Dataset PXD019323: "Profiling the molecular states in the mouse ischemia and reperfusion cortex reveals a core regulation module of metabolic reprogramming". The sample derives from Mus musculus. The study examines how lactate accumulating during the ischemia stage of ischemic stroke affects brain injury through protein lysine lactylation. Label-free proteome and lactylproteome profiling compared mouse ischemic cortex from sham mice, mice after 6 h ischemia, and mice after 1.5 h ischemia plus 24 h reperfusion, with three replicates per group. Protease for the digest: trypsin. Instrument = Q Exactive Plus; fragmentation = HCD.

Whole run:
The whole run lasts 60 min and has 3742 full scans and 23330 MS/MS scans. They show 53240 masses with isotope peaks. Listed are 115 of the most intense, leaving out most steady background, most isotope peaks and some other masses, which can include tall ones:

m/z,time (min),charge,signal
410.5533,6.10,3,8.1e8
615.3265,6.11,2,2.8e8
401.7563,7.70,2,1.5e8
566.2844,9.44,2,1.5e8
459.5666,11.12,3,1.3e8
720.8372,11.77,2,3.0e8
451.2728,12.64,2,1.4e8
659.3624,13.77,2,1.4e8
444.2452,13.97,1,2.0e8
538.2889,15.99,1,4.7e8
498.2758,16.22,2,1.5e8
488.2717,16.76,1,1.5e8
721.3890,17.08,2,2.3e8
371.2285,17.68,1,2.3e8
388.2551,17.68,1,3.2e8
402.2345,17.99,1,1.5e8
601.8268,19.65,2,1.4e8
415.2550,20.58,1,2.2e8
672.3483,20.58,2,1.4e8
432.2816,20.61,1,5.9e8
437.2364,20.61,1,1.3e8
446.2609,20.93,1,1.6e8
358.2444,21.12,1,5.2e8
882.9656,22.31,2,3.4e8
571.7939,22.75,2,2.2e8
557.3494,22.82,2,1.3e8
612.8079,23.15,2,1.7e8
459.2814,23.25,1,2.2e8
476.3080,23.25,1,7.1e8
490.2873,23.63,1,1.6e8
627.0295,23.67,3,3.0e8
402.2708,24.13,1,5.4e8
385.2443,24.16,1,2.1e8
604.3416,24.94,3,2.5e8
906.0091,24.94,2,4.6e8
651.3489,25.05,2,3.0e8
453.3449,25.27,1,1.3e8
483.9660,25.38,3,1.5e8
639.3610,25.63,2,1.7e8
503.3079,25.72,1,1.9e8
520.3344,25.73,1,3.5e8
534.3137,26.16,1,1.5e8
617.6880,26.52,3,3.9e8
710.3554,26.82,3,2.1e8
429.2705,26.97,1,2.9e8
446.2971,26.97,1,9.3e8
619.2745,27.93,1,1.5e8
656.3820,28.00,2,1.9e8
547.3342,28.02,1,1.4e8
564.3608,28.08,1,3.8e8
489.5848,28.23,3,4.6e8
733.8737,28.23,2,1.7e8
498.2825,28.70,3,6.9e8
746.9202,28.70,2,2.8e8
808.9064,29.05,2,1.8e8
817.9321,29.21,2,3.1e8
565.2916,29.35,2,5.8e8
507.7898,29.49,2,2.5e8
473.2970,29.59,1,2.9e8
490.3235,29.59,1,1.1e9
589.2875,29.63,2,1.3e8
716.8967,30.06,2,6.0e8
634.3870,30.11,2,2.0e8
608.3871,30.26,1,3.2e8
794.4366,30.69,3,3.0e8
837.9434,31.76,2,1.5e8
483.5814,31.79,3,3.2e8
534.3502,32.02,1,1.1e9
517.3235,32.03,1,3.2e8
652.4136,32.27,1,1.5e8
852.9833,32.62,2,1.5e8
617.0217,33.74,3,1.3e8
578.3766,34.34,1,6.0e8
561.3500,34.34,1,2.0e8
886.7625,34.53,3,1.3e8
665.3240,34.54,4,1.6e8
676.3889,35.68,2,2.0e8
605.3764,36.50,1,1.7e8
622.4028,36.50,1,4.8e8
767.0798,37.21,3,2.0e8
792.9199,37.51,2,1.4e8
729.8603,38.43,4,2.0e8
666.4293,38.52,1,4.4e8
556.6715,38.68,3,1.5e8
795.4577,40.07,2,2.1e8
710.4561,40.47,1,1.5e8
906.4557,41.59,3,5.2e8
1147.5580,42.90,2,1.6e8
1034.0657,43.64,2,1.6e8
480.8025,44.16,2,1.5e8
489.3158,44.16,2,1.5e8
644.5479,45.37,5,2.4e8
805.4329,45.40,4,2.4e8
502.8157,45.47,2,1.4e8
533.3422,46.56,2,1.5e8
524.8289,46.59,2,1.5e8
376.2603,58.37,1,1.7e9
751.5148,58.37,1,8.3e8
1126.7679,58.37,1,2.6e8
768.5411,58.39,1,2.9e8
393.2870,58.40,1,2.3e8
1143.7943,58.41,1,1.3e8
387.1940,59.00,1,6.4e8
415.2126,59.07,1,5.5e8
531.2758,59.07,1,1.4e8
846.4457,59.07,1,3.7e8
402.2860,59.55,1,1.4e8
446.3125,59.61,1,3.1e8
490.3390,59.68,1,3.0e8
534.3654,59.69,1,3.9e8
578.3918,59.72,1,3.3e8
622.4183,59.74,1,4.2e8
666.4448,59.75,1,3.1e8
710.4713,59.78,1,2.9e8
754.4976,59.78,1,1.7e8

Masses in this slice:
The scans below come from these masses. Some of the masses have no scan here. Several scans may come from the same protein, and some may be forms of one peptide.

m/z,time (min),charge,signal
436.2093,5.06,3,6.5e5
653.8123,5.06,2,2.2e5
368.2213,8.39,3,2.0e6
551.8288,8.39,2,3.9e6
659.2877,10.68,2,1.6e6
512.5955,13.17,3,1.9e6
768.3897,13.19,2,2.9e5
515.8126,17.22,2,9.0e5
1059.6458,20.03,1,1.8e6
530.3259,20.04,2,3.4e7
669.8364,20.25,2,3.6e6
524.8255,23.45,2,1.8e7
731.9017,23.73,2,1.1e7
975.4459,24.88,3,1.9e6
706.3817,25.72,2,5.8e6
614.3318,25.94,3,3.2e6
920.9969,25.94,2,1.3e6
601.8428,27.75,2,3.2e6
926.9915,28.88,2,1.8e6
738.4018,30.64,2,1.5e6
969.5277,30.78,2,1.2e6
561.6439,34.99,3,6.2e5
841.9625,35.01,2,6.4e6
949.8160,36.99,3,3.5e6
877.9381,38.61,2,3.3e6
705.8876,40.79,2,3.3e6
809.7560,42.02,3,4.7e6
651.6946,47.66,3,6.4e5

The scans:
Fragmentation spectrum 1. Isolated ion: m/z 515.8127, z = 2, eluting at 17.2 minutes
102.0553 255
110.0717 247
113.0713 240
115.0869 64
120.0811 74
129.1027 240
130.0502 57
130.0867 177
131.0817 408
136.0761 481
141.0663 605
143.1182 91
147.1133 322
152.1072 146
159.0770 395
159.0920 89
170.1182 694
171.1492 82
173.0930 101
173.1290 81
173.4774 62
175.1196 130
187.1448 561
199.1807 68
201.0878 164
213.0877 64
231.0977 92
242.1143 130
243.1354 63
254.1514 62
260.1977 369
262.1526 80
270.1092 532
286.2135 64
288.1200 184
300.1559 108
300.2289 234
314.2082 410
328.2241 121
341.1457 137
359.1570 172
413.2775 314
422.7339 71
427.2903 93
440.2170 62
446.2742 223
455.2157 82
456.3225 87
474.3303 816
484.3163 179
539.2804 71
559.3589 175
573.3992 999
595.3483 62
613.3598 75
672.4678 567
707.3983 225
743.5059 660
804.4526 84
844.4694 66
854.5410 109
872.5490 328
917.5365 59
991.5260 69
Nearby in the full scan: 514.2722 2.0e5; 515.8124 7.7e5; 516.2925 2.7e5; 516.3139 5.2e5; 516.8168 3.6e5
Fragment annotation:
mz,ion
147.11,y1 +K
260.20,y2 +I
474.33,y3 +K[+86.0368]
573.40,y4 +V
672.47,y5 +V
743.51,y6 +A
872.55,y7 +E
159.08,b2 +GT
288.12,b3 +E
359.16,b4 +A
129.10,y1-H2O
130.09,y1-NH3
456.32,y3-H2O
328.22,y5-NH3++
854.54,y7-H2O
141.07,b2-H2O
270.11,b3-H2O
341.15,b4-H2O
440.22,b5-H2O
539.28,b6-H2O
131.08,a2
173.09,int. EA-CO
201.09,int. EA
213.09,int. TE-H2O
231.10,int. TE
286.21,int. VK[+86.0368]-CO
300.16,int. EAV
314.21,int. VK[+86.0368]
413.28,int. VVK[+86.0368]
427.29,int. VK[+86.0368]I
484.32,int. AVVK[+86.0368]
102.06,imm. E
Suggested sequence: GTEAVVK[+86.0368]IK (prob. 0.90)
Source protein: Plasma membrane calcium-transporting ATPase 2 (Atp2b2, Q9R0K7)

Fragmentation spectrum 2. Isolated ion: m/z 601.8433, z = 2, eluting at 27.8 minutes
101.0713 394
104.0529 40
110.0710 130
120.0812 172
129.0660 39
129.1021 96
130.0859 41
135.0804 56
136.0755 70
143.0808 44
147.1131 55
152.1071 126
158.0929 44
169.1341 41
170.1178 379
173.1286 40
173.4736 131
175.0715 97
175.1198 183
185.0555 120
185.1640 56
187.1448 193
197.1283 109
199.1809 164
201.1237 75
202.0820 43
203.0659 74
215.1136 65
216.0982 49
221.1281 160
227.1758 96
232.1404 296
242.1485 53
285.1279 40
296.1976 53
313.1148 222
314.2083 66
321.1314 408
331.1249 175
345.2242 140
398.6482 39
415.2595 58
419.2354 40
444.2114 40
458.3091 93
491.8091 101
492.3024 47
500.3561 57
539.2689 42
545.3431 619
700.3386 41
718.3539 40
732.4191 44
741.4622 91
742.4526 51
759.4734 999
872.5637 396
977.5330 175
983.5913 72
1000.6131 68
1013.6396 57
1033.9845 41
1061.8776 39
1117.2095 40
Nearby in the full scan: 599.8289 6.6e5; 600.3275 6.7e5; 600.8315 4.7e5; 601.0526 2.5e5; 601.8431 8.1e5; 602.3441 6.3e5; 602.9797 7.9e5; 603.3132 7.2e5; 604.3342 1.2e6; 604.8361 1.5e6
Fragment annotation:
mz,ion
175.12,y1 +R
232.14,y2 +G
345.22,y3 +I
458.31,y4 +I
545.34,y5 +S
759.47,y6 +K[+86.0368]
872.56,y7 +I
1000.61,y8 +Q
203.07,b2 +DS
331.12,b3 +Q
444.21,b4 +I
158.09,y1-NH3
215.11,y2-NH3
741.46,y6-H2O
742.45,y6-NH3
983.59,y8-NH3
491.81,y8-H2O++
492.30,y8-NH3++
185.06,b2-H2O
313.11,b3-H2O
175.07,a2
173.13,int. SI-CO
199.18,int. II-CO
201.12,int. SI
216.10,int. SQ
227.18,int. II
242.15,int. QI
296.20,int. SII-H2O
314.21,int. SII
101.07,imm. Q
Suggested sequence: DSQIK[+86.0368]SIIGR (prob. 0.90)
Source protein: Ras/Rap GTPase-activating protein SynGAP (Syngap1, F6SEU4)

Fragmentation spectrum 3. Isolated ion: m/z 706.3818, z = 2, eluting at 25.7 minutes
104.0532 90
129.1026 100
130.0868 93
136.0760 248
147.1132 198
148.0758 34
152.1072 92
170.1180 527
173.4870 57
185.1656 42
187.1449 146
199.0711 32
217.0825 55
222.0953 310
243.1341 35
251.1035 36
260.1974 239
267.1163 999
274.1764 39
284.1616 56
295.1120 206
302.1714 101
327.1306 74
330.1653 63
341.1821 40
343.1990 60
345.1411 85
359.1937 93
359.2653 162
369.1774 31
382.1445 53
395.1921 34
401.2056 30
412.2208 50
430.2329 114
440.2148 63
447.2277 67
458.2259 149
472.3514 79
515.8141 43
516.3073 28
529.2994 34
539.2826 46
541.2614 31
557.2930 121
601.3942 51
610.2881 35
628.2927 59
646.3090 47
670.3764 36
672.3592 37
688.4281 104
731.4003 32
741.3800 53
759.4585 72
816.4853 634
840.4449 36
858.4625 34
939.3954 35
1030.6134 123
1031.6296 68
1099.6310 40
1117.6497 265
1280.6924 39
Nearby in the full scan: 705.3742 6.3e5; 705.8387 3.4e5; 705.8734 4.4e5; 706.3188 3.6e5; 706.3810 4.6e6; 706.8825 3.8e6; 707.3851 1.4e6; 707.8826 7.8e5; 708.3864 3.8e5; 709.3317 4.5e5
Fragment annotation:
mz,ion
147.11,y1 +K
260.20,y2 +L
359.27,y3 +V
472.35,y4 +I
601.39,y5 +E
688.43,y6 +S
759.46,y7 +A
816.49,y8 +G
1030.61,y9 +K[+86.0368]
515.81,y9++
1117.65,y10 +S
295.11,b2 +MY
382.14,b3 +S
129.10,y1-H2O
130.09,y1-NH3
1099.63,y10-H2O
267.12,a2
199.07,int. SE-H2O
217.08,int. SE
243.13,int. EI
251.10,int. YS
274.18,int. SK[+86.0368]-CO
284.16,int. SK[+86.0368]-H2O
302.17,int. SK[+86.0368]
330.17,int. SEI
341.18,int. SK[+86.0368]G-H2O
343.20,int. K[+86.0368]GA
345.14,int. GASE
359.19,int. SK[+86.0368]G
401.21,int. ASEI
430.23,int. SK[+86.0368]GA
104.05,imm. M
136.08,imm. Y
Suggested sequence: MYSK[+86.0368]GASEIVLK (prob. 0.90)
Source protein: Plasma membrane calcium-transporting ATPase 2 (Atp2b2, Q9R0K7)

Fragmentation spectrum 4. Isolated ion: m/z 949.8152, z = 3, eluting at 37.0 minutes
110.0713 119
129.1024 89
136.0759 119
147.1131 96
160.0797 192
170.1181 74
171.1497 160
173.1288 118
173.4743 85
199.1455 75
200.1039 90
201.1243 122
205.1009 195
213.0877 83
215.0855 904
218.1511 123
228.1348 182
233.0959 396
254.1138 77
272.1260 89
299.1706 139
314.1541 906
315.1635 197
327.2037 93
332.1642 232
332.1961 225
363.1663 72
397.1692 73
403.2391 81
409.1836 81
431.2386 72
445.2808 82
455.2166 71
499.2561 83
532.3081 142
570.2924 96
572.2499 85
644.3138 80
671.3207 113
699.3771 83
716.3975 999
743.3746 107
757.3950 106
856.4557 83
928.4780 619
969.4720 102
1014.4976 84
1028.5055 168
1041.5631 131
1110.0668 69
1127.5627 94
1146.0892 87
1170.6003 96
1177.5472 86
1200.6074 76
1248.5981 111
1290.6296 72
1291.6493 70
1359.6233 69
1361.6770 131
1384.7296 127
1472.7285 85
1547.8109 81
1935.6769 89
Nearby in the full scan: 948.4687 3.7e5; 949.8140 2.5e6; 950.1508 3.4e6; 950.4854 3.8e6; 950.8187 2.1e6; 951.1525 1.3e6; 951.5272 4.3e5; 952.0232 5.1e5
Fragment annotation:
mz,ion
147.11,y1 +K
218.15,y2 +A
332.20,y3 +N
445.28,y4 +I
532.31,y5 +S
716.40,y7 +PS
928.48,y9 +PD
1041.56,y10 +I
1170.60,y11 +E
1384.73,y12 +K[+86.0368]
1547.81,y13 +Y
233.10,b2 +MT
332.16,b3 +V
431.24,b4 +V
129.10,y1-H2O
201.12,y2-NH3
315.16,y3-NH3
699.38,y7-NH3
969.47,y17-H2O++
1200.61,y21-NH3++
215.09,b2-H2O
314.15,b3-H2O
205.10,a2
403.24,a4
171.15,int. VV-CO
199.15,int. VV
200.10,int. QA
213.09,int. PD
228.13,int. VQ
272.13,int. VGD
299.17,int. VQA
327.20,int. VVQ
363.17,int. QAY
409.18,int. GDVH
455.22,int. EIPD
499.26,int. PSSIN
570.29,int. PSSINA
110.07,imm. H
136.08,imm. Y
Suggested sequence: MTVVQAYVGDVHYK[+86.0368]EIPDPSSINAK (prob. 0.90)
Source protein: Plasma membrane calcium-transporting ATPase 2 (Atp2b2, Q9R0K7)

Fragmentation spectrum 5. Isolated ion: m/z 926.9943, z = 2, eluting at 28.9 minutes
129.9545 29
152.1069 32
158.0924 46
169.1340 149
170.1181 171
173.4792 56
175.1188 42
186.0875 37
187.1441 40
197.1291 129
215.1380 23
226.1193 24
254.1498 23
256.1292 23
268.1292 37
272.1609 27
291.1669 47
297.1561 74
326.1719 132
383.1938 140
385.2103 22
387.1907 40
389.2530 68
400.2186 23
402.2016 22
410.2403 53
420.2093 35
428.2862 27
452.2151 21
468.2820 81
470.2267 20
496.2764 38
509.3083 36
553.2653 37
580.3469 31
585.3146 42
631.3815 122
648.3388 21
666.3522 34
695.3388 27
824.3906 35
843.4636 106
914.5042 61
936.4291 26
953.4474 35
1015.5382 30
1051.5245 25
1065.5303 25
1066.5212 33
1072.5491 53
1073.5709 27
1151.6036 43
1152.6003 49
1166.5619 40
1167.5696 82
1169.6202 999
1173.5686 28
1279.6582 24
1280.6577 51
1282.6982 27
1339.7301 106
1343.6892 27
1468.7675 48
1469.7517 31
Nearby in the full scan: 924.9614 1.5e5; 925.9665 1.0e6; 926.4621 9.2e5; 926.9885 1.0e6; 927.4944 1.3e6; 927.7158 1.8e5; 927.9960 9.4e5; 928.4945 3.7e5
Fragment annotation:
mz,ion
175.12,y1 +R
389.25,y2 +K[+86.0368]
631.38,y4 +LE
843.46,y6 +PD
914.50,y7 +A
1015.54,y8 +T
1169.62,y10 +PG
585.31,y10++
1282.70,y11 +L
1339.73,y12 +G
1468.77,y13 +E
385.21,b4
158.09,y1-NH3
1151.60,y10-H2O
1152.60,y10-NH3
268.13,b3-H2O
553.27,b6-H2O
666.35,b7-H2O
169.13,int. PV-CO
197.13,int. PV
256.13,int. PGT
326.17,int. PVE
383.19,int. PVEG
496.28,int. PVEGL
Suggested sequence: TSPVEGLPGTAPDLEK[+86.0368]R (prob. 0.90)
Source protein: Plasma membrane calcium-transporting ATPase 2 (Atp2b2, Q9R0K7)

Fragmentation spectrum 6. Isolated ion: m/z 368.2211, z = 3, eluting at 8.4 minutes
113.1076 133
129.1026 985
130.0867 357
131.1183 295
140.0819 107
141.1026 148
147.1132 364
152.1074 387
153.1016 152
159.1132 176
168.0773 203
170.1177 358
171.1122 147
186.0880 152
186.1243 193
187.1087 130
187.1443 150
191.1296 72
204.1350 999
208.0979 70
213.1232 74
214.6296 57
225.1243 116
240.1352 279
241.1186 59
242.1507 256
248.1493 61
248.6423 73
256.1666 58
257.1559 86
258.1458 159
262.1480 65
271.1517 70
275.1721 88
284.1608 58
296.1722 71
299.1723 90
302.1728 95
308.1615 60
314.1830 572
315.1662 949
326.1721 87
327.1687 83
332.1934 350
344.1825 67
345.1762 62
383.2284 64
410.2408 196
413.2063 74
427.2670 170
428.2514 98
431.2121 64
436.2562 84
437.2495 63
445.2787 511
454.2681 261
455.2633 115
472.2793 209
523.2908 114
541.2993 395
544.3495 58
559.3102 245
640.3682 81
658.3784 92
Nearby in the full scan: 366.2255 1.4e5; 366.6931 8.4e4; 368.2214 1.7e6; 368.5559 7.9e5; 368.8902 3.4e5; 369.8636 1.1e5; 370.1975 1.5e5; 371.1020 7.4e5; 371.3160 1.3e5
Fragment annotation:
mz,ion
147.11,y1 +K
204.14,y2 +G
332.19,y3 +Q
445.28,y4 +L
544.35,y5 +V
258.15,b2 +KE
472.28,b3 +K[+86.0368]
559.31,b4 +S
658.38,b5 +V
129.10,y1-H2O
130.09,y1-NH3
186.12,y2-H2O
187.11,y2-NH3
314.18,y3-H2O
315.17,y3-NH3
427.27,y4-H2O
428.25,y4-NH3
214.63,y4-NH3++
240.14,b2-H2O
241.12,b2-NH3
454.27,b3-H2O
541.30,b4-H2O
271.15,b4-H2O++
640.37,b5-H2O
186.09,int. QG
242.15,int. LQ
284.16,int. K[+86.0368]S-H2O
299.17,int. LQG
302.17,int. K[+86.0368]S
326.17,int. EK[+86.0368]-H2O
344.18,int. EK[+86.0368]
413.21,int. EK[+86.0368]S-H2O
431.21,int. EK[+86.0368]S
Suggested sequence: KEK[+86.0368]SVLQGK (prob. 0.85)
Source protein: Plasma membrane calcium-transporting ATPase 2 (Atp2b2, Q9R0K7) (or a close relative)

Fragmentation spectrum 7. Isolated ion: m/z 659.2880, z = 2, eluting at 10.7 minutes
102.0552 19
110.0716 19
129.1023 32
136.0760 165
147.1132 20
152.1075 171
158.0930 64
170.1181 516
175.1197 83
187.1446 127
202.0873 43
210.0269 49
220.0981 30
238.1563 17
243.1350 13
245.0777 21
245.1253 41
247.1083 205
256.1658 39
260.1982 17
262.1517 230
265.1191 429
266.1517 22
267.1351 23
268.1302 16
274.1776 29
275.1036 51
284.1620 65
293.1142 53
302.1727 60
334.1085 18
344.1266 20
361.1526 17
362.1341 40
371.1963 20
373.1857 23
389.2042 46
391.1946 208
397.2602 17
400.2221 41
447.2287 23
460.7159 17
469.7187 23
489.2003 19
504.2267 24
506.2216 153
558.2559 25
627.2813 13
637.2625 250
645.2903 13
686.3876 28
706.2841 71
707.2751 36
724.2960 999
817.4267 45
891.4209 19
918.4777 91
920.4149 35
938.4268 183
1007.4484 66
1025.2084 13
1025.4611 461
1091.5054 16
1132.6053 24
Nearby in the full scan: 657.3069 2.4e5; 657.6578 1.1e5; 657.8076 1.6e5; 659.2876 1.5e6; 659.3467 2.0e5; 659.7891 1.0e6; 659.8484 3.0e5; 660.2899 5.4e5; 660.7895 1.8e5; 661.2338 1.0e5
Fragment annotation:
mz,ion
175.12,y1 +R
262.15,y2 +S
391.19,y3 +E
506.22,y4 +D
637.26,y5 +M
724.30,y6 +S
938.43,y7 +K[+86.0368]
469.72,y7++
1025.46,y8 +S
293.11,b2 +EY
158.09,y1-NH3
245.13,y2-NH3
373.19,y3-H2O
489.20,y4-NH3
706.28,y6-H2O
707.28,y6-NH3
920.41,y7-H2O
460.72,y7-H2O++
1007.45,y8-H2O
504.23,y8-H2O++
275.10,b2-H2O
362.13,b3-H2O
102.06,a1
265.12,a2
245.08,int. DE
274.18,int. SK[+86.0368]-CO
284.16,int. SK[+86.0368]-H2O
302.17,int. SK[+86.0368]
334.11,int. SMD
371.20,int. SK[+86.0368]S-H2O
389.20,int. SK[+86.0368]S
136.08,imm. Y
Suggested sequence: EYSK[+86.0368]SMDESR (prob. 0.90)
Source protein: Ras/Rap GTPase-activating protein SynGAP (Syngap1, F6SEU4)

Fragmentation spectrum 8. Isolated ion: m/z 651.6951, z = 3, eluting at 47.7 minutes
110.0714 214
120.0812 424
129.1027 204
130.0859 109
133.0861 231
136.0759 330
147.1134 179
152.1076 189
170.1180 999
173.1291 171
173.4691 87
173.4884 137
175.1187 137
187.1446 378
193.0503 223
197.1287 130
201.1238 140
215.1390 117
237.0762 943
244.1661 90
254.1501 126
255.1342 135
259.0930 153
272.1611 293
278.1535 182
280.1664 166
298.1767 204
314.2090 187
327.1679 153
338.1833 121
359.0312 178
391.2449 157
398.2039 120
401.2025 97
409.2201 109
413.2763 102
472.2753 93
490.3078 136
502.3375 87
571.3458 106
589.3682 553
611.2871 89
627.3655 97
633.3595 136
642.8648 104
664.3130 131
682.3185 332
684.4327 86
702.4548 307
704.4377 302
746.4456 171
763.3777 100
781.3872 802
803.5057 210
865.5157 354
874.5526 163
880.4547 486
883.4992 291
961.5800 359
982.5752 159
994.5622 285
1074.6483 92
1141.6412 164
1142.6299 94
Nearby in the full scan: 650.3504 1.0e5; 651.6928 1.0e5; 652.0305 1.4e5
Fragment annotation:
mz,ion
147.11,y1 +K
633.36,y6
746.45,y7 +I
883.50,y8 +H
982.58,y9 +V
627.37,y12++ +SAL
272.16,b2 +GK[+86.0368]
401.20,b3 +E
129.10,y1-H2O
130.09,y1-NH3
254.15,b2-H2O
255.13,b2-NH3
244.17,a2
110.07,imm. H
Suggested sequence: GK[+86.0368]EEVASALVHILQSTGK (prob. 0.40)
Source protein: Ras/Rap GTPase-activating protein SynGAP (Syngap1, F6SEU4), if the peptide is right

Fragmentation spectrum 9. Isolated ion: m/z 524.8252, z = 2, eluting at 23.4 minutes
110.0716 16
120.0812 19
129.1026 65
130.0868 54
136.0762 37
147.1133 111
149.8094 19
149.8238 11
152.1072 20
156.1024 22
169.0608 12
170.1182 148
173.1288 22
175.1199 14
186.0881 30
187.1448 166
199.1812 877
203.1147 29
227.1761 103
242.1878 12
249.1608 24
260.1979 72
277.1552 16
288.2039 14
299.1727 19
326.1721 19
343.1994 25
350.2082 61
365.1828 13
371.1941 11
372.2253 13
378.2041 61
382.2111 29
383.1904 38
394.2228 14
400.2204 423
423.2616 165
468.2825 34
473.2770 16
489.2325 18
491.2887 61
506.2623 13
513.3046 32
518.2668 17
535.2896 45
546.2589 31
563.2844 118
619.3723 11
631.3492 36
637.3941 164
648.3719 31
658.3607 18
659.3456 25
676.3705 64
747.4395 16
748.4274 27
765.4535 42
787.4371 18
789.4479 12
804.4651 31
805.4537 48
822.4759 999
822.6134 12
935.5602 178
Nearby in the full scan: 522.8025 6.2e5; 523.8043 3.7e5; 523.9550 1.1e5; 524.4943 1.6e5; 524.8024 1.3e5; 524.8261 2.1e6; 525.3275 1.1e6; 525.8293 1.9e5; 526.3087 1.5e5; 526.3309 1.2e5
Fragment annotation:
mz,ion
147.11,y1 +K
260.20,y2 +L
423.26,y3 +Y
637.39,y4 +K[+86.0368]
765.45,y5 +Q
822.48,y6 +G
935.56,y7 +I
468.28,y7++
227.18,b2 +LI
789.45,b6
129.10,y1-H2O
130.09,y1-NH3
242.19,y2-H2O
748.43,y5-NH3
805.45,y6-NH3
199.18,a2
186.09,int. GQ
249.16,int. YL-CO
277.16,int. YL
299.17,int. IGQ
343.20,int. QK[+86.0368]
350.21,int. K[+86.0368]Y-CO
378.20,int. K[+86.0368]Y
400.22,int. GQK[+86.0368]
491.29,int. K[+86.0368]YL
506.26,int. QK[+86.0368]Y
513.30,int. IGQK[+86.0368]
563.28,int. GQK[+86.0368]Y
136.08,imm. Y
Suggested sequence: LIGQK[+86.0368]YLK (prob. 0.90)
Source protein: Ras/Rap GTPase-activating protein SynGAP (Syngap1, F6SEU4)

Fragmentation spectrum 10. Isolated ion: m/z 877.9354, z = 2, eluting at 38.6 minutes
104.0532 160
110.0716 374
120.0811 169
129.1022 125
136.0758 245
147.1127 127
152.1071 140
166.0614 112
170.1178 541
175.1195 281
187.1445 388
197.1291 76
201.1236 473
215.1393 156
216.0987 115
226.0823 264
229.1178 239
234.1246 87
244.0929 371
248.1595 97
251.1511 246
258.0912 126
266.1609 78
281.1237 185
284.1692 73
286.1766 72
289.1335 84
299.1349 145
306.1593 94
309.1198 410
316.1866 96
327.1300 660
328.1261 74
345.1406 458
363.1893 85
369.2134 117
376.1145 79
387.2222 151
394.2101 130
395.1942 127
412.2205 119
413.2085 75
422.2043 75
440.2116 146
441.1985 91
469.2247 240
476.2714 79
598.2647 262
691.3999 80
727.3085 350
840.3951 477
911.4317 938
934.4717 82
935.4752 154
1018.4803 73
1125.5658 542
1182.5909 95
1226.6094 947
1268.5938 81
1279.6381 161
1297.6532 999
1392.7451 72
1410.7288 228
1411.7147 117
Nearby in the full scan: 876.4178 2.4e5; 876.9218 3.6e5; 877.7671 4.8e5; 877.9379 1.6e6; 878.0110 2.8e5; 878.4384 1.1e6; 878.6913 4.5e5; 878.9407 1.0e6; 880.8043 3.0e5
Fragment annotation:
mz,ion
175.12,y1 +R
306.16,y2 +M
469.22,y3 +Y
598.26,y4 +E
727.31,y5 +E
840.40,y6 +I
911.43,y7 +A
1125.57,y8 +K[+86.0368]
1226.61,y9 +T
1297.65,y10 +A
1410.73,y11 +L
244.09,b2 +EN
345.14,b3 +T
289.13,y2-NH3
1279.64,y10-H2O
226.08,b2-H2O
327.13,b3-H2O
440.21,b4-H2O
441.20,b4-NH3
216.10,a2
187.14,int. TL-CO
197.13,int. TL-H2O
215.14,int. TL
286.18,int. K[+86.0368]A
316.19,int. TK[+86.0368]
369.21,int. ATK[+86.0368]-H2O
387.22,int. ATK[+86.0368]
104.05,imm. M
136.08,imm. Y
Suggested sequence: ENTLATK[+86.0368]AIEEYMR (prob. 0.90)
Source protein: Ras/Rap GTPase-activating protein SynGAP (Syngap1, F6SEU4)

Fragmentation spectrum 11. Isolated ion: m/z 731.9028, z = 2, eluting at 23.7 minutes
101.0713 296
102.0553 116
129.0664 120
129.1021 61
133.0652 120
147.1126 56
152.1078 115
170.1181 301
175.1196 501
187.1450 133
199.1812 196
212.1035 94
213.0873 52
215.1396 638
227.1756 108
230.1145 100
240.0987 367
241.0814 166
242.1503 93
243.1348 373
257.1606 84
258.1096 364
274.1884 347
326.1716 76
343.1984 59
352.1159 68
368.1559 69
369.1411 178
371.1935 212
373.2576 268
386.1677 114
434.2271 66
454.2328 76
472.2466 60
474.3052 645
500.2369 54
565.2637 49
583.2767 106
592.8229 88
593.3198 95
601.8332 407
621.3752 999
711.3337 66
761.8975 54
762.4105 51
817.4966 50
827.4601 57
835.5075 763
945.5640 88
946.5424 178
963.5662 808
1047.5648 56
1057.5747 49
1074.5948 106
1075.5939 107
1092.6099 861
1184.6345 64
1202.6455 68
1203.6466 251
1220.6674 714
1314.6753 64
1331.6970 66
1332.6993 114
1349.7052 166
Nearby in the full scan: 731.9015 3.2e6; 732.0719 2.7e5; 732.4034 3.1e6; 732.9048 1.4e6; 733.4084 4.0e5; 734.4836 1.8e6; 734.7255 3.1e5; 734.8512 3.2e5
Fragment annotation:
mz,ion
175.12,y1 +R
274.19,y2 +V
373.26,y3 +V
474.31,y4 +T
621.38,y5 +F
835.51,y6 +K[+86.0368]
963.57,y7 +Q
1092.61,y8 +E
1220.67,y9 +Q
1349.71,y10 +E
243.13,b2 +IE
371.19,b3 +Q
500.24,b4 +E
257.16,y2-NH3
817.50,y6-H2O
945.56,y7-H2O
946.54,y7-NH3
1074.59,y8-H2O
1203.65,y9-NH3
601.83,y9-H2O++
1331.70,y10-H2O
215.14,a2
343.20,a3
230.11,int. EQ-CO
240.10,int. EQ-H2O
258.11,int. EQ
368.16,int. QEQ-H2O
386.17,int. QEQ
101.07,imm. Q
102.06,imm. E
1075.59,y8-H2O isotope
Suggested sequence: IEQEQK[+86.0368]FTVVR (prob. 0.90)
Source protein: Plasma membrane calcium-transporting ATPase 2 (Atp2b2, Q9R0K7)

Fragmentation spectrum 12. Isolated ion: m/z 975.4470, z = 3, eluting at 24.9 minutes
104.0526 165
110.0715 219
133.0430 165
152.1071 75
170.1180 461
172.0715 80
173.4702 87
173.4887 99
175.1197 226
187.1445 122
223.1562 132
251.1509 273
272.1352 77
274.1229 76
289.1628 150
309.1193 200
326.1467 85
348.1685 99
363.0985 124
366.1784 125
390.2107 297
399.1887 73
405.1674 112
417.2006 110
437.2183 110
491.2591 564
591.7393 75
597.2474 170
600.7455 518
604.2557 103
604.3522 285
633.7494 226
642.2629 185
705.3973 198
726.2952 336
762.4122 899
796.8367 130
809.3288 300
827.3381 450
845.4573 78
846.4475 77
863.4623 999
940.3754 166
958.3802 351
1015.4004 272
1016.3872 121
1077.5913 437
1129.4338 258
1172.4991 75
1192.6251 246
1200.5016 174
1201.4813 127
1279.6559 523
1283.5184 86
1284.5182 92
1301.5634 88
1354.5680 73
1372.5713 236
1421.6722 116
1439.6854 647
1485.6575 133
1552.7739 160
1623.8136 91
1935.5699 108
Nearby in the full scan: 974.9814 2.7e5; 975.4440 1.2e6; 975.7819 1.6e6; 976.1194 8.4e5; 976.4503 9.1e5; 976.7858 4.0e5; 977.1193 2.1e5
Fragment annotation:
mz,ion
175.12,y1 +R
289.16,y2 +N
390.21,y3 +T
491.26,y4 +T
705.40,y6 +TL
762.41,y7 +G
863.46,y8 +T
1077.59,y9 +K[+86.0368]
1192.63,y10 +D
1279.66,y11 +S
1439.69,y12 +C[+57.0215]
1552.77,y13 +I
1623.81,y14 +A
251.15,b2 +HL
366.18,b3 +D
437.22,b4 +A
597.25,b5 +C[+57.0215]
726.30,b6 +E
827.34,b7 +T
958.38,b8 +M
1015.40,b9 +G
1129.43,b10 +N
600.75,b11++ +A
1372.57,b13 +TA
1485.66,b14 +I
272.14,y2-NH3
845.46,y8-H2O
1421.67,y12-H2O
348.17,b3-H2O
809.33,b7-H2O
405.17,b7-H2O++
940.38,b8-H2O
591.74,b11-H2O++
1283.52,b12-H2O
1284.52,b12-NH3
642.26,b12-H2O++
1354.57,b13-H2O
223.16,a2
172.07,int. GN
274.12,int. IC[+57.0215]
363.10,int. C[+57.0215]SD
399.19,int. SDK[+86.0368]-H2O
417.20,int. SDK[+86.0368]
104.05,imm. M
110.07,imm. H
133.04,imm. C(cam)
Suggested sequence: HLDAC[+57.0215]ETMGNATAIC[+57.0215]SDK[+86.0368]TGTLTTNR (prob. 0.90)
Source protein: Plasma membrane calcium-transporting ATPase 2 (Atp2b2, Q9R0K7)

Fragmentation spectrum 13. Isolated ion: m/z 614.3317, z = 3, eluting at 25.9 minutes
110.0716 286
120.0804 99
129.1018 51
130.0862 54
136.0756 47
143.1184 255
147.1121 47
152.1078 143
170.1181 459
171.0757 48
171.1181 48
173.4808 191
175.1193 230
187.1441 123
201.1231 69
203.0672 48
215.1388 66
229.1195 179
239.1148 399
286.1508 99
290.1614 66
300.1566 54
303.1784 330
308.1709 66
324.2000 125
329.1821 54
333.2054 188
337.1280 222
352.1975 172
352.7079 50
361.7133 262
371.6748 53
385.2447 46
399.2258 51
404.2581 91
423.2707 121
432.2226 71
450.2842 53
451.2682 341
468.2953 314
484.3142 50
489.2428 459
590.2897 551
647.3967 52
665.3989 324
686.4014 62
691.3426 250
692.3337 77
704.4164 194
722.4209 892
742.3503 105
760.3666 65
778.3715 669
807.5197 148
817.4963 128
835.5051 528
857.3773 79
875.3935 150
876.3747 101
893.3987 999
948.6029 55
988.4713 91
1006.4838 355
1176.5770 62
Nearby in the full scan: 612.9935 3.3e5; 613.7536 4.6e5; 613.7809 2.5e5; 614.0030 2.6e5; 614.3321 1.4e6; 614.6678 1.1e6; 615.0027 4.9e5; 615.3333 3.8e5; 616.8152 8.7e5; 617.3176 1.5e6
Fragment annotation:
mz,ion
175.12,y1 +R
303.18,y2 +Q
432.22,y3 +E
489.24,y4 +G
590.29,y5 +T
691.34,y6 +T
778.37,y7 +S
893.40,y8 +D
1006.48,y9 +I
239.11,b2 +HT
352.20,b3 +L
451.27,b4 +V
665.40,b5 +K[+86.0368]
333.21,b5++
722.42,b6 +G
361.71,b6++
835.51,b7 +I
286.15,y2-NH3
760.37,y7-H2O
875.39,y8-H2O
876.37,y8-NH3
988.47,y9-H2O
704.42,b6-H2O
352.71,b6-H2O++
817.50,b7-H2O
324.20,a3
423.27,a4
187.14,int. TL-CO
201.12,int. ID-CO
203.07,int. DS
215.14,int. TL
229.12,int. ID
385.24,int. K[+86.0368]GI
399.23,int. GIID
484.31,int. LVK[+86.0368]G
110.07,imm. H
Suggested sequence: HTLVK[+86.0368]GIIDSTTGEQR (prob. 0.90)
Source protein: a variant or close relative of Plasma membrane calcium-transporting ATPase 2 (Atp2b2, Q9R0K7)

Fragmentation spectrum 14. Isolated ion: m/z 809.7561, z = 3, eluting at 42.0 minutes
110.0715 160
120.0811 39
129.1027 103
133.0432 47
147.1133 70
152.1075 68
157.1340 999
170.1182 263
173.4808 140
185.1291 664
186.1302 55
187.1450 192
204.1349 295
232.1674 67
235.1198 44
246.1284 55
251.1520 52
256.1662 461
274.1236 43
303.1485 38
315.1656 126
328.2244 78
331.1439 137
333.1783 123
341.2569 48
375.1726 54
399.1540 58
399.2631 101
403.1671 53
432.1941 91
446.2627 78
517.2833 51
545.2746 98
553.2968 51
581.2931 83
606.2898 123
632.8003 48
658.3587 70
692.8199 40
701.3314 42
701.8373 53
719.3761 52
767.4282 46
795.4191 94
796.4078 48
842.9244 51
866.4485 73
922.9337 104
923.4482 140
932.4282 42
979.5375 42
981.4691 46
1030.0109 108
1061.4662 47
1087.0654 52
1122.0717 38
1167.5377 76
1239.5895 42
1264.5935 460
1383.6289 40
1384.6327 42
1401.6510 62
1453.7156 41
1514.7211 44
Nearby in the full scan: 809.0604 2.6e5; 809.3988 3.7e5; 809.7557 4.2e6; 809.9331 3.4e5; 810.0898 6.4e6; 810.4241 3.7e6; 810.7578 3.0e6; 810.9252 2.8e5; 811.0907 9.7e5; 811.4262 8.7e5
Fragment annotation:
mz,ion
147.11,y1 +K
204.13,y2 +G
333.18,y3 +E
446.26,y4 +L
606.29,y5 +C[+57.0215]
719.38,y6 +L
866.45,y7 +F
981.47,y8 +D
1167.54,y10 +GE
1264.59,y11 +P
632.80,y11++
1401.65,y12 +H
701.33,y12++
842.92,y15++ +GII
922.93,y16++ +C[+57.0215]
1030.01,y17++ +K[+86.0368]
1122.07,y19++ +AI
185.13,b2 +AI
256.17,b3 +A
129.10,y1-H2O
315.17,y3-H2O
1383.63,y12-H2O
1384.63,y12-NH3
692.82,y12-NH3++
157.13,a2
235.12,int. HP
246.13,int. LC[+57.0215]-CO
251.15,int. IH
274.12,int. LC[+57.0215]
328.22,int. IK[+86.0368]
331.14,int. C[+57.0215]GI
375.17,int. K[+86.0368]C[+57.0215]
399.15,int. PGED
399.26,int. AIK[+86.0368]
403.17,int. C[+57.0215]LE
432.19,int. K[+86.0368]C[+57.0215]G
545.27,int. IK[+86.0368]C[+57.0215]G
110.07,imm. H
120.08,imm. F
133.04,imm. C(cam)
186.13,b2 isotope
701.84,y12++ isotope
Suggested sequence: AIAIK[+86.0368]C[+57.0215]GIIHPGEDFLC[+57.0215]LEGK (prob. 0.90)
Source protein: Plasma membrane calcium-transporting ATPase 2 (Atp2b2, Q9R0K7)

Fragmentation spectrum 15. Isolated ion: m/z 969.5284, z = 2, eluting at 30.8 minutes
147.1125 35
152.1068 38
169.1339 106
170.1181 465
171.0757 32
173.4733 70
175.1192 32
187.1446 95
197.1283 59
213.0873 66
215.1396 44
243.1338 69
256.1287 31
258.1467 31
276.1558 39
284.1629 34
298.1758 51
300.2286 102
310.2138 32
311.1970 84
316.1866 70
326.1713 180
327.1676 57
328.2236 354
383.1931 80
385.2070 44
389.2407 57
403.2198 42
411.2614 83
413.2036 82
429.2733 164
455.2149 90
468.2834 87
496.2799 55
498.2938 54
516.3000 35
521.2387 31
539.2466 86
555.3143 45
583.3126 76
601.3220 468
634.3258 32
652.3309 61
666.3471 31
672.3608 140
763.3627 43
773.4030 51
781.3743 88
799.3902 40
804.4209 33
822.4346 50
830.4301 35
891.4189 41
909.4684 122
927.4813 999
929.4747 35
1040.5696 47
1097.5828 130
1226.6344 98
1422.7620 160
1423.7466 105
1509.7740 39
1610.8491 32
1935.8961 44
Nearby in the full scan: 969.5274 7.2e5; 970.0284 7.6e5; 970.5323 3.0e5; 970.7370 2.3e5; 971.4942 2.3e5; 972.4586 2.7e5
Fragment annotation:
mz,ion
147.11,y1 +K
276.16,y2 +E
389.24,y3 +L
601.32,y5 +PD
672.36,y6 +A
773.40,y7 +T
830.43,y8 +G
927.48,y9 +P
1040.57,y10 +L
1097.58,y11 +G
1226.63,y12 +E
1422.76,y14 +PV
1509.77,y15 +S
1610.85,y16 +T
328.22,b2 +LK[+86.0368]
429.27,b3 +T
516.30,b4 +S
258.15,y2-H2O
583.31,y5-H2O
909.47,y9-H2O
310.21,b2-H2O
311.20,b2-NH3
411.26,b3-H2O
498.29,b4-H2O
300.23,a2
169.13,int. PV-CO
197.13,int. PV
213.09,int. PD
215.14,int. LE-CO
243.13,int. LE
256.13,int. PGT
284.16,int. SPV
298.18,int. K[+86.0368]T-H2O
316.19,int. K[+86.0368]T
326.17,int. PVE
327.17,int. PGTA
383.19,int. PVEG
385.21,int. TSPV
403.22,int. K[+86.0368]TS
413.20,int. SPVE
455.21,int. PDLE
496.28,int. PVEGL
539.25,int. PGTAPD
Suggested sequence: LK[+86.0368]TSPVEGLPGTAPDLEK (prob. 0.90)
Source protein: Plasma membrane calcium-transporting ATPase 2 (Atp2b2, Q9R0K7)

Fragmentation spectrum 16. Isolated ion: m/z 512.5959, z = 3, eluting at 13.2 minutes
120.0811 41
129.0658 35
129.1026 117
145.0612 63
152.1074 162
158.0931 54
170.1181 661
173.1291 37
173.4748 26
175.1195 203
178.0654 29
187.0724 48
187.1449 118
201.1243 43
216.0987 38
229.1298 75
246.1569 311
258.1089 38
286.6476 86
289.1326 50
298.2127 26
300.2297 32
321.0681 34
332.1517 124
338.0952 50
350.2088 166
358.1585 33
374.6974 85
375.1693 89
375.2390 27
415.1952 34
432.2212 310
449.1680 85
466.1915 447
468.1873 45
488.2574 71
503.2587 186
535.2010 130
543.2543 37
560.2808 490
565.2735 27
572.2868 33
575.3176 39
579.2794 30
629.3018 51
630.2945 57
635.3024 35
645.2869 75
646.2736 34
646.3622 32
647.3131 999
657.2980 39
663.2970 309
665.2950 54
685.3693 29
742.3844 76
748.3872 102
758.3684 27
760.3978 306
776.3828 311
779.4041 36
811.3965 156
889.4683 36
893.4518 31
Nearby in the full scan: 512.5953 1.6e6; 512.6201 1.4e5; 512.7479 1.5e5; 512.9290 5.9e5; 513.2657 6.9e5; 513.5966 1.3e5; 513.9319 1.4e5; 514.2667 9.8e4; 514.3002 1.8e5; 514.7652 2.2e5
Fragment annotation:
mz,ion
175.12,y1 +R
246.16,y2 +A
432.22,y4 +GE
503.26,y5 +A
560.28,y6 +G
647.31,y7 +S
760.40,y8 +L
289.13,b2 +KC[+57.0215]
449.17,b3 +C[+57.0215]
663.30,b4 +K[+86.0368]
332.15,b4++
776.38,b5 +I
889.47,b6 +L
158.09,y1-NH3
229.13,y2-NH3
415.20,y4-NH3
543.25,y6-NH3
629.30,y7-H2O
742.38,y8-H2O
645.29,b4-H2O
646.27,b4-NH3
758.37,b5-H2O
572.29,b10-H2O++
635.30,a4
748.39,a5
129.07,int. GA
145.06,int. SG
173.13,int. LS-CO
187.07,int. GE
201.12,int. LS
216.10,int. SGA
258.11,int. AGE
321.07,int. C[+57.0215]C[+57.0215]
375.17,int. C[+57.0215]K[+86.0368]
488.26,int. C[+57.0215]K[+86.0368]I
535.20,int. C[+57.0215]C[+57.0215]K[+86.0368]
Suggested sequence: KC[+57.0215]C[+57.0215]K[+86.0368]ILSGAGEAR (prob. 0.90)
Source protein: Plasma membrane calcium-transporting ATPase 2 (Atp2b2, Q9R0K7)

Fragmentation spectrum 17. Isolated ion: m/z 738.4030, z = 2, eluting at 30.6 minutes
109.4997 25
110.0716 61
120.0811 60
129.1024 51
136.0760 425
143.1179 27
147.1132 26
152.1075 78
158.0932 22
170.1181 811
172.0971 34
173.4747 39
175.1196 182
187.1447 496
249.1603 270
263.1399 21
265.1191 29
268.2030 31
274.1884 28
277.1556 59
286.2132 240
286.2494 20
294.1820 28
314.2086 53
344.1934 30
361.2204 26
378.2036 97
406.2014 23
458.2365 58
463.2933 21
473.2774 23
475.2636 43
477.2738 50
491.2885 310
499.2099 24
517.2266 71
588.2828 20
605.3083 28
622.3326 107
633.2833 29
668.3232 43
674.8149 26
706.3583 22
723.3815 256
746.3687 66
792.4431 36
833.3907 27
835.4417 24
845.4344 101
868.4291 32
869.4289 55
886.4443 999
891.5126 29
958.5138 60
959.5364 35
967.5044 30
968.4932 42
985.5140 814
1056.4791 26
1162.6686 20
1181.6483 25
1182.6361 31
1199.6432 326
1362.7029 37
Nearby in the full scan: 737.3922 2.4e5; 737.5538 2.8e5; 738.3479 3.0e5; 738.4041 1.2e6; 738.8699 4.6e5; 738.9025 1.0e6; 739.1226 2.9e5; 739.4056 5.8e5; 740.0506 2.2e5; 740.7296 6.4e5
Fragment annotation:
mz,ion
175.12,y1 +R
274.19,y2 +V
361.22,y3 +S
475.26,y4 +N
622.33,y5 +F
723.38,y6 +T
886.44,y7 +Y
985.51,y8 +V
1199.64,y9 +K[+86.0368]
1362.70,y10 +Y
277.16,b2 +LY
491.29,b3 +K[+86.0368]
158.09,y1-NH3
344.19,y3-NH3
458.24,y4-NH3
605.31,y5-NH3
706.36,y6-NH3
868.43,y7-H2O
967.50,y8-H2O
968.49,y8-NH3
473.28,b3-H2O
249.16,a2
463.29,a3
263.14,int. VY
265.12,int. YT
286.21,int. K[+86.0368]V-CO
314.21,int. K[+86.0368]V
378.20,int. YK[+86.0368]
477.27,int. YK[+86.0368]V
120.08,imm. F
136.08,imm. Y
Suggested sequence: LYK[+86.0368]VYTFNSVR (prob. 0.90)
Source protein: Plasma membrane calcium-transporting ATPase 2 (Atp2b2, Q9R0K7) (or a close relative)

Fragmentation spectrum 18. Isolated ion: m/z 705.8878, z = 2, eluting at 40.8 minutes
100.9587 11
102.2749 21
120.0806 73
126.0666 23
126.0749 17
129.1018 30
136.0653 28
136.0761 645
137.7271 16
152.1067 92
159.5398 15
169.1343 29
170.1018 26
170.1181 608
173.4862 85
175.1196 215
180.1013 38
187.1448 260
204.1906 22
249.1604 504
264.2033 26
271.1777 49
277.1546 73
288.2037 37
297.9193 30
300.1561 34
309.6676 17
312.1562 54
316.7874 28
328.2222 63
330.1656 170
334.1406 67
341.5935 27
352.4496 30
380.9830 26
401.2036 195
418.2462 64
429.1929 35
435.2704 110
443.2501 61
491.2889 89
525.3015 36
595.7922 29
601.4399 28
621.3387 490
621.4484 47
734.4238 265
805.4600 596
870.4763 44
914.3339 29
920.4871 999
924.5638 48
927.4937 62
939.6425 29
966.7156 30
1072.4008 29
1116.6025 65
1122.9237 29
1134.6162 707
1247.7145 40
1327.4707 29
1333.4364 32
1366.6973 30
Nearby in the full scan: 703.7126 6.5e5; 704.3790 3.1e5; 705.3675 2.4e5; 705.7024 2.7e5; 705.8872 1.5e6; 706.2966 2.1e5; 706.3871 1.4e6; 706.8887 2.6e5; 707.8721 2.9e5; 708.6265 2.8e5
Fragment annotation:
mz,ion
175.12,y1 +R
288.20,y2 +I
435.27,y3 +F
621.34,y5 +GE
734.42,y6 +I
805.46,y7 +A
920.49,y8 +D
1134.62,y9 +K[+86.0368]
1247.71,y10 +L
277.15,b2 +YL
491.29,b3 +K[+86.0368]
271.18,y2-NH3
418.25,y3-NH3
1116.60,y9-H2O
249.16,a2
300.16,int. DAI
328.22,int. LK[+86.0368]
330.17,int. K[+86.0368]D
334.14,int. GEF
401.20,int. K[+86.0368]DA
443.25,int. LK[+86.0368]D
120.08,imm. F
136.08,imm. Y
Suggested sequence: YLK[+86.0368]DAIGEFIR (prob. 0.90)
Source protein: Ras/Rap GTPase-activating protein SynGAP (Syngap1, F6SEU4)

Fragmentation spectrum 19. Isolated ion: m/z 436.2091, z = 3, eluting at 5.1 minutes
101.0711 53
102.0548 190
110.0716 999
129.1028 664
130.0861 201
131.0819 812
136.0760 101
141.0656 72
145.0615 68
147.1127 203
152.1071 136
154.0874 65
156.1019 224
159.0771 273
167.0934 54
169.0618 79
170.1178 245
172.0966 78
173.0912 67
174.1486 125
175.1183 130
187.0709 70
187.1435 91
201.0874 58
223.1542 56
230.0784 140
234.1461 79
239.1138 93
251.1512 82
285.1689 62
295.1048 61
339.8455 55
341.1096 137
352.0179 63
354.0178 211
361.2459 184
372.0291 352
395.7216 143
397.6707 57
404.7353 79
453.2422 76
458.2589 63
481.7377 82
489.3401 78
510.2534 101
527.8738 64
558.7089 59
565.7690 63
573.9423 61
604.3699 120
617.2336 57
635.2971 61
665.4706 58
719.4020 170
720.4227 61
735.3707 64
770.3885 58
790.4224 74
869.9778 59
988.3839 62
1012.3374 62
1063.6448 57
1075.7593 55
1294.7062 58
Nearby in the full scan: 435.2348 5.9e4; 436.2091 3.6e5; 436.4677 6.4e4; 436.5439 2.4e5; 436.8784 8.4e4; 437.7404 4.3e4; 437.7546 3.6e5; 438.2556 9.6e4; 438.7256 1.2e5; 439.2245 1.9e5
Fragment annotation:
mz,ion
147.11,y1 +K
361.25,y2 +K[+86.0368]
489.34,y3 +K
604.37,y4 +D
719.40,y5 +D
790.42,y6 +A
395.72,y6++
481.74,y8++ +GD
510.25,y9++ +G
159.08,b2 +SA
129.10,y1-H2O
130.09,y1-NH3
565.77,y10-H2O++
141.07,b2-H2O
131.08,a2
230.08,int. GGD
458.26,int. DKK[+86.0368]
102.05,imm. E
Suggested sequence: SAEGGDADDKK[+86.0368]K (prob. 0.85)
Source protein: Plasma membrane calcium-transporting ATPase 2 (Atp2b2, Q9R0K7)

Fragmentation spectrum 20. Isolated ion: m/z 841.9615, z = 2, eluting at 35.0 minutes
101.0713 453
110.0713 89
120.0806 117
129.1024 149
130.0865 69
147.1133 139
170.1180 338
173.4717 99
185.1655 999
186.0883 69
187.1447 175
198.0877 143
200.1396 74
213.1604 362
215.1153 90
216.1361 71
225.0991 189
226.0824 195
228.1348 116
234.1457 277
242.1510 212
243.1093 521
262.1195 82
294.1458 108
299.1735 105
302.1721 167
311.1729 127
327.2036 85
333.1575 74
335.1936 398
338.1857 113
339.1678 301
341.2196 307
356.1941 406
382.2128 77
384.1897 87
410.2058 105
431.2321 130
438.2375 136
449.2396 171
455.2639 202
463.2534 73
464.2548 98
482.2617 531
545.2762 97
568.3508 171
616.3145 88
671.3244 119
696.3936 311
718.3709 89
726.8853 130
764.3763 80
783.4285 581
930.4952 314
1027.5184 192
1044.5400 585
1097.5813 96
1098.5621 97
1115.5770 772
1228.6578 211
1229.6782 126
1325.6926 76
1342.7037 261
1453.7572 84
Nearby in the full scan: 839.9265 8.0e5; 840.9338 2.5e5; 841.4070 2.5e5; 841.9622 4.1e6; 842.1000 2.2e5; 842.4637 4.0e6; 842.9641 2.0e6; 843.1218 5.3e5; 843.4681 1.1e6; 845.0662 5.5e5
Fragment annotation:
mz,ion
147.11,y1 +K
234.15,y2 +S
335.19,y3 +T
482.26,y4 +F
696.39,y5 +K[+86.0368]
783.43,y6 +S
930.50,y7 +F
1044.54,y8 +N
1115.58,y9 +A
1228.66,y10 +L
1342.70,y11 +N
213.16,b2 +VI
341.22,b3 +Q
455.26,b4 +N
568.35,b5 +L
129.10,y1-H2O
130.09,y1-NH3
216.14,y2-H2O
464.25,y4-H2O
1027.52,y8-NH3
726.89,y12-H2O++
438.24,b4-NH3
185.17,a2
186.09,int. AN
200.14,int. NL-CO
215.12,int. QN-CO
228.13,int. NL
242.15,int. IQ
243.11,int. QN
262.12,int. NF
299.17,int. NLA
302.17,int. SK[+86.0368]
333.16,int. ANF
356.19,int. IQN
431.23,int. FSK[+86.0368]-H2O
449.24,int. FSK[+86.0368]
463.25,int. K[+86.0368]FT
101.07,imm. Q
120.08,imm. F
Suggested sequence: VIQNLANFSK[+86.0368]FTSK (prob. 0.90)
Source protein: Ras/Rap GTPase-activating protein SynGAP (Syngap1, F6SEU4)

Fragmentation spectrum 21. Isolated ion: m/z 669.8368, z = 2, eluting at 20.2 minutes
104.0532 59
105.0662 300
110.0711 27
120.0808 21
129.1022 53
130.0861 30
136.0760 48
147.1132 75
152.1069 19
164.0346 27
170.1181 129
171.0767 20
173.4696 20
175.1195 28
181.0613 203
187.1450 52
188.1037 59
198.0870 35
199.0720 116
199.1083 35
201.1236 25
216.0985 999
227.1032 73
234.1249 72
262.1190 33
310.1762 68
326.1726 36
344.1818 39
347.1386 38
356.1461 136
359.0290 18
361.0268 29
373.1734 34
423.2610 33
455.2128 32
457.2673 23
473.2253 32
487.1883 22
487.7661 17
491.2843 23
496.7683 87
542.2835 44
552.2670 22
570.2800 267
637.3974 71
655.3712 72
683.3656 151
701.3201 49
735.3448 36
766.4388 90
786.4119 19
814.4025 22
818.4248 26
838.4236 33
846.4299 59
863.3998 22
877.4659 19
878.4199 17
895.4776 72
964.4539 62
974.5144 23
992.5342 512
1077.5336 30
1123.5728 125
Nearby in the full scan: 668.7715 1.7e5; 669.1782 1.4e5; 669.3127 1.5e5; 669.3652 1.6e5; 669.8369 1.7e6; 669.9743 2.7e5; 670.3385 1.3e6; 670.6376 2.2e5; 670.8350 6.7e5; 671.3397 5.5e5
Fragment annotation:
mz,ion
147.11,y1 +K
310.18,y2 +Y
423.26,y3 +L
637.40,y4 +K[+86.0368]
766.44,y5 +E
895.48,y6 +E
992.53,y7 +P
496.77,y7++
1123.57,y8 +M
216.10,b2 +SQ
347.14,b3 +M
129.10,y1-H2O
130.09,y1-NH3
877.47,y6-H2O
974.51,y7-H2O
487.77,y7-H2O++
198.09,b2-H2O
199.07,b2-NH3
188.10,a2
199.11,int. PE-CO
227.10,int. PE
326.17,int. EK[+86.0368]-H2O
344.18,int. EK[+86.0368]
356.15,int. PEE
455.21,int. EEK[+86.0368]-H2O
457.27,int. EK[+86.0368]L
473.23,int. EEK[+86.0368]
487.19,int. MPEE
491.28,int. K[+86.0368]LY
570.28,int. PEEK[+86.0368]
683.37,int. PEEK[+86.0368]L
846.43,int. PEEK[+86.0368]LY
104.05,imm. M
136.08,imm. Y
Suggested sequence: SQMPEEK[+86.0368]LYK (prob. 0.90)
Source protein: Plasma membrane calcium-transporting ATPase 2 (Atp2b2, Q9R0K7)

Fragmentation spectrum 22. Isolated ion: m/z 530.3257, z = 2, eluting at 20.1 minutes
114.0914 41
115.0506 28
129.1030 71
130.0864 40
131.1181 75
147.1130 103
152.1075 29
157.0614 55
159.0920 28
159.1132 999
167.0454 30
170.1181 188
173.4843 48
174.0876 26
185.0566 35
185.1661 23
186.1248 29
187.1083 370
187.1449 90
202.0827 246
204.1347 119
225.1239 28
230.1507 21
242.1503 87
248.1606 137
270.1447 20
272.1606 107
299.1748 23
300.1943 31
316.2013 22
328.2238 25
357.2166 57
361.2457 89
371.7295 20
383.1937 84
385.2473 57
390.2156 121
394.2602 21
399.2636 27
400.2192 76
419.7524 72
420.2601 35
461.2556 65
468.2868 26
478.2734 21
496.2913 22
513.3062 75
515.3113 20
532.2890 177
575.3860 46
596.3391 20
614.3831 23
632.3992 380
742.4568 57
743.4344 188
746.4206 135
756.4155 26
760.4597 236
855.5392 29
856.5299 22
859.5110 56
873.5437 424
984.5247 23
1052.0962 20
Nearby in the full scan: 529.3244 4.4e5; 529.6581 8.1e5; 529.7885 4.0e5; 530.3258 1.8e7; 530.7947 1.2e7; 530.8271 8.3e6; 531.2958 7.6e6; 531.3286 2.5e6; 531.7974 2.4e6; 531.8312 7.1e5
Fragment annotation:
mz,ion
147.11,y1 +K
248.16,y2 +T
361.25,y3 +L
632.40,y5 +GK[+86.0368]
760.46,y6 +Q
873.54,y7 +L
187.11,b2 +SV
300.19,b3 +L
129.10,y1-H2O
130.09,y1-NH3
230.15,y2-H2O
614.38,y5-H2O
743.43,y6-NH3
371.73,y6-H2O++
855.54,y7-H2O
159.11,a2
242.15,int. LQ
272.16,int. GK[+86.0368]
299.17,int. LQG
328.22,int. K[+86.0368]L
385.25,int. GK[+86.0368]L
400.22,int. QGK[+86.0368]
513.31,int. LQGK[+86.0368]
Suggested sequence: SVLQGK[+86.0368]LTK (prob. 0.90)
Source protein: Plasma membrane calcium-transporting ATPase 2 (Atp2b2, Q9R0K7) (or a close relative)

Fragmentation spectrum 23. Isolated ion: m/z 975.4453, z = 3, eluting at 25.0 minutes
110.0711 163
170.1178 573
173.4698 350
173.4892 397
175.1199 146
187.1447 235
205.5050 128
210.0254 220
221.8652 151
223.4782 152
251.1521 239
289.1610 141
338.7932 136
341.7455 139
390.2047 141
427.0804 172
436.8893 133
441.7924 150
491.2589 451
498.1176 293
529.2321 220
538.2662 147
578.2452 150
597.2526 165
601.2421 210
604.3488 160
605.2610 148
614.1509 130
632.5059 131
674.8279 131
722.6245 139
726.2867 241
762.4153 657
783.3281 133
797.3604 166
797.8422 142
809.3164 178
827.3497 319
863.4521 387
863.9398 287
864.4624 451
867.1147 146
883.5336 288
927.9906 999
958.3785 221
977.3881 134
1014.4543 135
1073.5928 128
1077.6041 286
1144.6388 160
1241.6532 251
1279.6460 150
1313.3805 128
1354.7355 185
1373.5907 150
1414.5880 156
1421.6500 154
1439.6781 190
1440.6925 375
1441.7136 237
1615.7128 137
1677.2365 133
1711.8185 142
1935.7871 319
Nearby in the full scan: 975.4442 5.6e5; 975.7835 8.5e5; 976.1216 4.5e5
Same precursor as scan 12 and at about the same time. The peaks in common include scan 12's y2, y3, y4, y7, y8, y9, y11 and y12.
Fragment annotation:
mz,ion
175.12,y1 +R
289.16,y2 +N
390.20,y3 +T
491.26,y4 +T
604.35,y5 +L
762.42,y7 +GT
863.45,y8 +T
1077.60,y9 +K[+86.0368]
1279.65,y11 +SD
1439.68,y12 +C[+57.0215]
251.15,b2 +HL
597.25,b5 +DAC[+57.0215]
726.29,b6 +E
827.35,b7 +T
958.38,b8 +M
1421.65,y12-H2O
809.32,b7-H2O
110.07,imm. H
Suggested sequence: HLDAC[+57.0215]ETMGNATAIC[+57.0215]SDK[+86.0368]TGTLTTNR (prob. 0.90)
Source protein: Plasma membrane calcium-transporting ATPase 2 (Atp2b2, Q9R0K7)

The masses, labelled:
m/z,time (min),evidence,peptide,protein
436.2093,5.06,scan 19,SAEGGDADDKK[+86.0368]K,Atp2b2
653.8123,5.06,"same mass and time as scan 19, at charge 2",SAEGGDADDKK[+86.0368]K,Atp2b2
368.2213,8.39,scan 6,KEK[+86.0368]SVLQGK,Atp2b2 (or a close relative)
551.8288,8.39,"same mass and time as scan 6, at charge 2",KEK[+86.0368]SVLQGK,Atp2b2 (or a close relative)
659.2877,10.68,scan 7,EYSK[+86.0368]SMDESR,Syngap1
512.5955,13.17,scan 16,KC[+57.0215]C[+57.0215]K[+86.0368]ILSGAGEAR,Atp2b2
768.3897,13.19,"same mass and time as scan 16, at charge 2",KC[+57.0215]C[+57.0215]K[+86.0368]ILSGAGEAR,Atp2b2
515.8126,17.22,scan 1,GTEAVVK[+86.0368]IK,Atp2b2
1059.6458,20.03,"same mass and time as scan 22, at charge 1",SVLQGK[+86.0368]LTK,Atp2b2 (or a close relative)
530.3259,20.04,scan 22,SVLQGK[+86.0368]LTK,Atp2b2 (or a close relative)
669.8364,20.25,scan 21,SQMPEEK[+86.0368]LYK,Atp2b2
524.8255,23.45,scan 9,LIGQK[+86.0368]YLK,Syngap1
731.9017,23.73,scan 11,IEQEQK[+86.0368]FTVVR,Atp2b2
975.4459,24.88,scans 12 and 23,HLDAC[+57.0215]ETMGNATAIC[+57.0215]SDK[+86.0368]TGTLTTNR,Atp2b2
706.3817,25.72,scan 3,MYSK[+86.0368]GASEIVLK,Atp2b2
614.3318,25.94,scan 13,HTLVK[+86.0368]GIIDSTTGEQR,a variant or close relative of Atp2b2
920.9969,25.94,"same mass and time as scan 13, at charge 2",HTLVK[+86.0368]GIIDSTTGEQR,a variant or close relative of Atp2b2
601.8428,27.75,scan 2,DSQIK[+86.0368]SIIGR,Syngap1
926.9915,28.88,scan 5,TSPVEGLPGTAPDLEK[+86.0368]R,Atp2b2
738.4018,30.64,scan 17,LYK[+86.0368]VYTFNSVR,Atp2b2 (or a close relative)
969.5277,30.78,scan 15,LK[+86.0368]TSPVEGLPGTAPDLEK,Atp2b2
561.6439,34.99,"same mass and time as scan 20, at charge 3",VIQNLANFSK[+86.0368]FTSK,Syngap1
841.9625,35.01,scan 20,VIQNLANFSK[+86.0368]FTSK,Syngap1
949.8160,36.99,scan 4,MTVVQAYVGDVHYK[+86.0368]EIPDPSSINAK,Atp2b2
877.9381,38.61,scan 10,ENTLATK[+86.0368]AIEEYMR,Syngap1
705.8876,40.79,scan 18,YLK[+86.0368]DAIGEFIR,Syngap1
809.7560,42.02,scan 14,AIAIK[+86.0368]C[+57.0215]GIIHPGEDFLC[+57.0215]LEGK,Atp2b2
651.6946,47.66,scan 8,GK[+86.0368]EEVASALVHILQSTGK (only a guess),"Syngap1, if the peptide is right"

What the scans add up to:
- Scans 1, 3, 4, 5, 6, 11, 12, 13, 14, 15, 16, 17, 19, 21, 22 and 23: 15 peptides of Plasma membrane calcium-transporting ATPase 2 (Atp2b2, Q9R0K7) or of its close relatives.
- Scans 2, 7, 9, 10, 18 and 20: 6 peptides of Ras/Rap GTPase-activating protein SynGAP (Syngap1, F6SEU4). These scans cover residues 486-515, 629-642, 1179-1188 and 1253-1262 of its 1340 residues. Scan 8 may belong here too.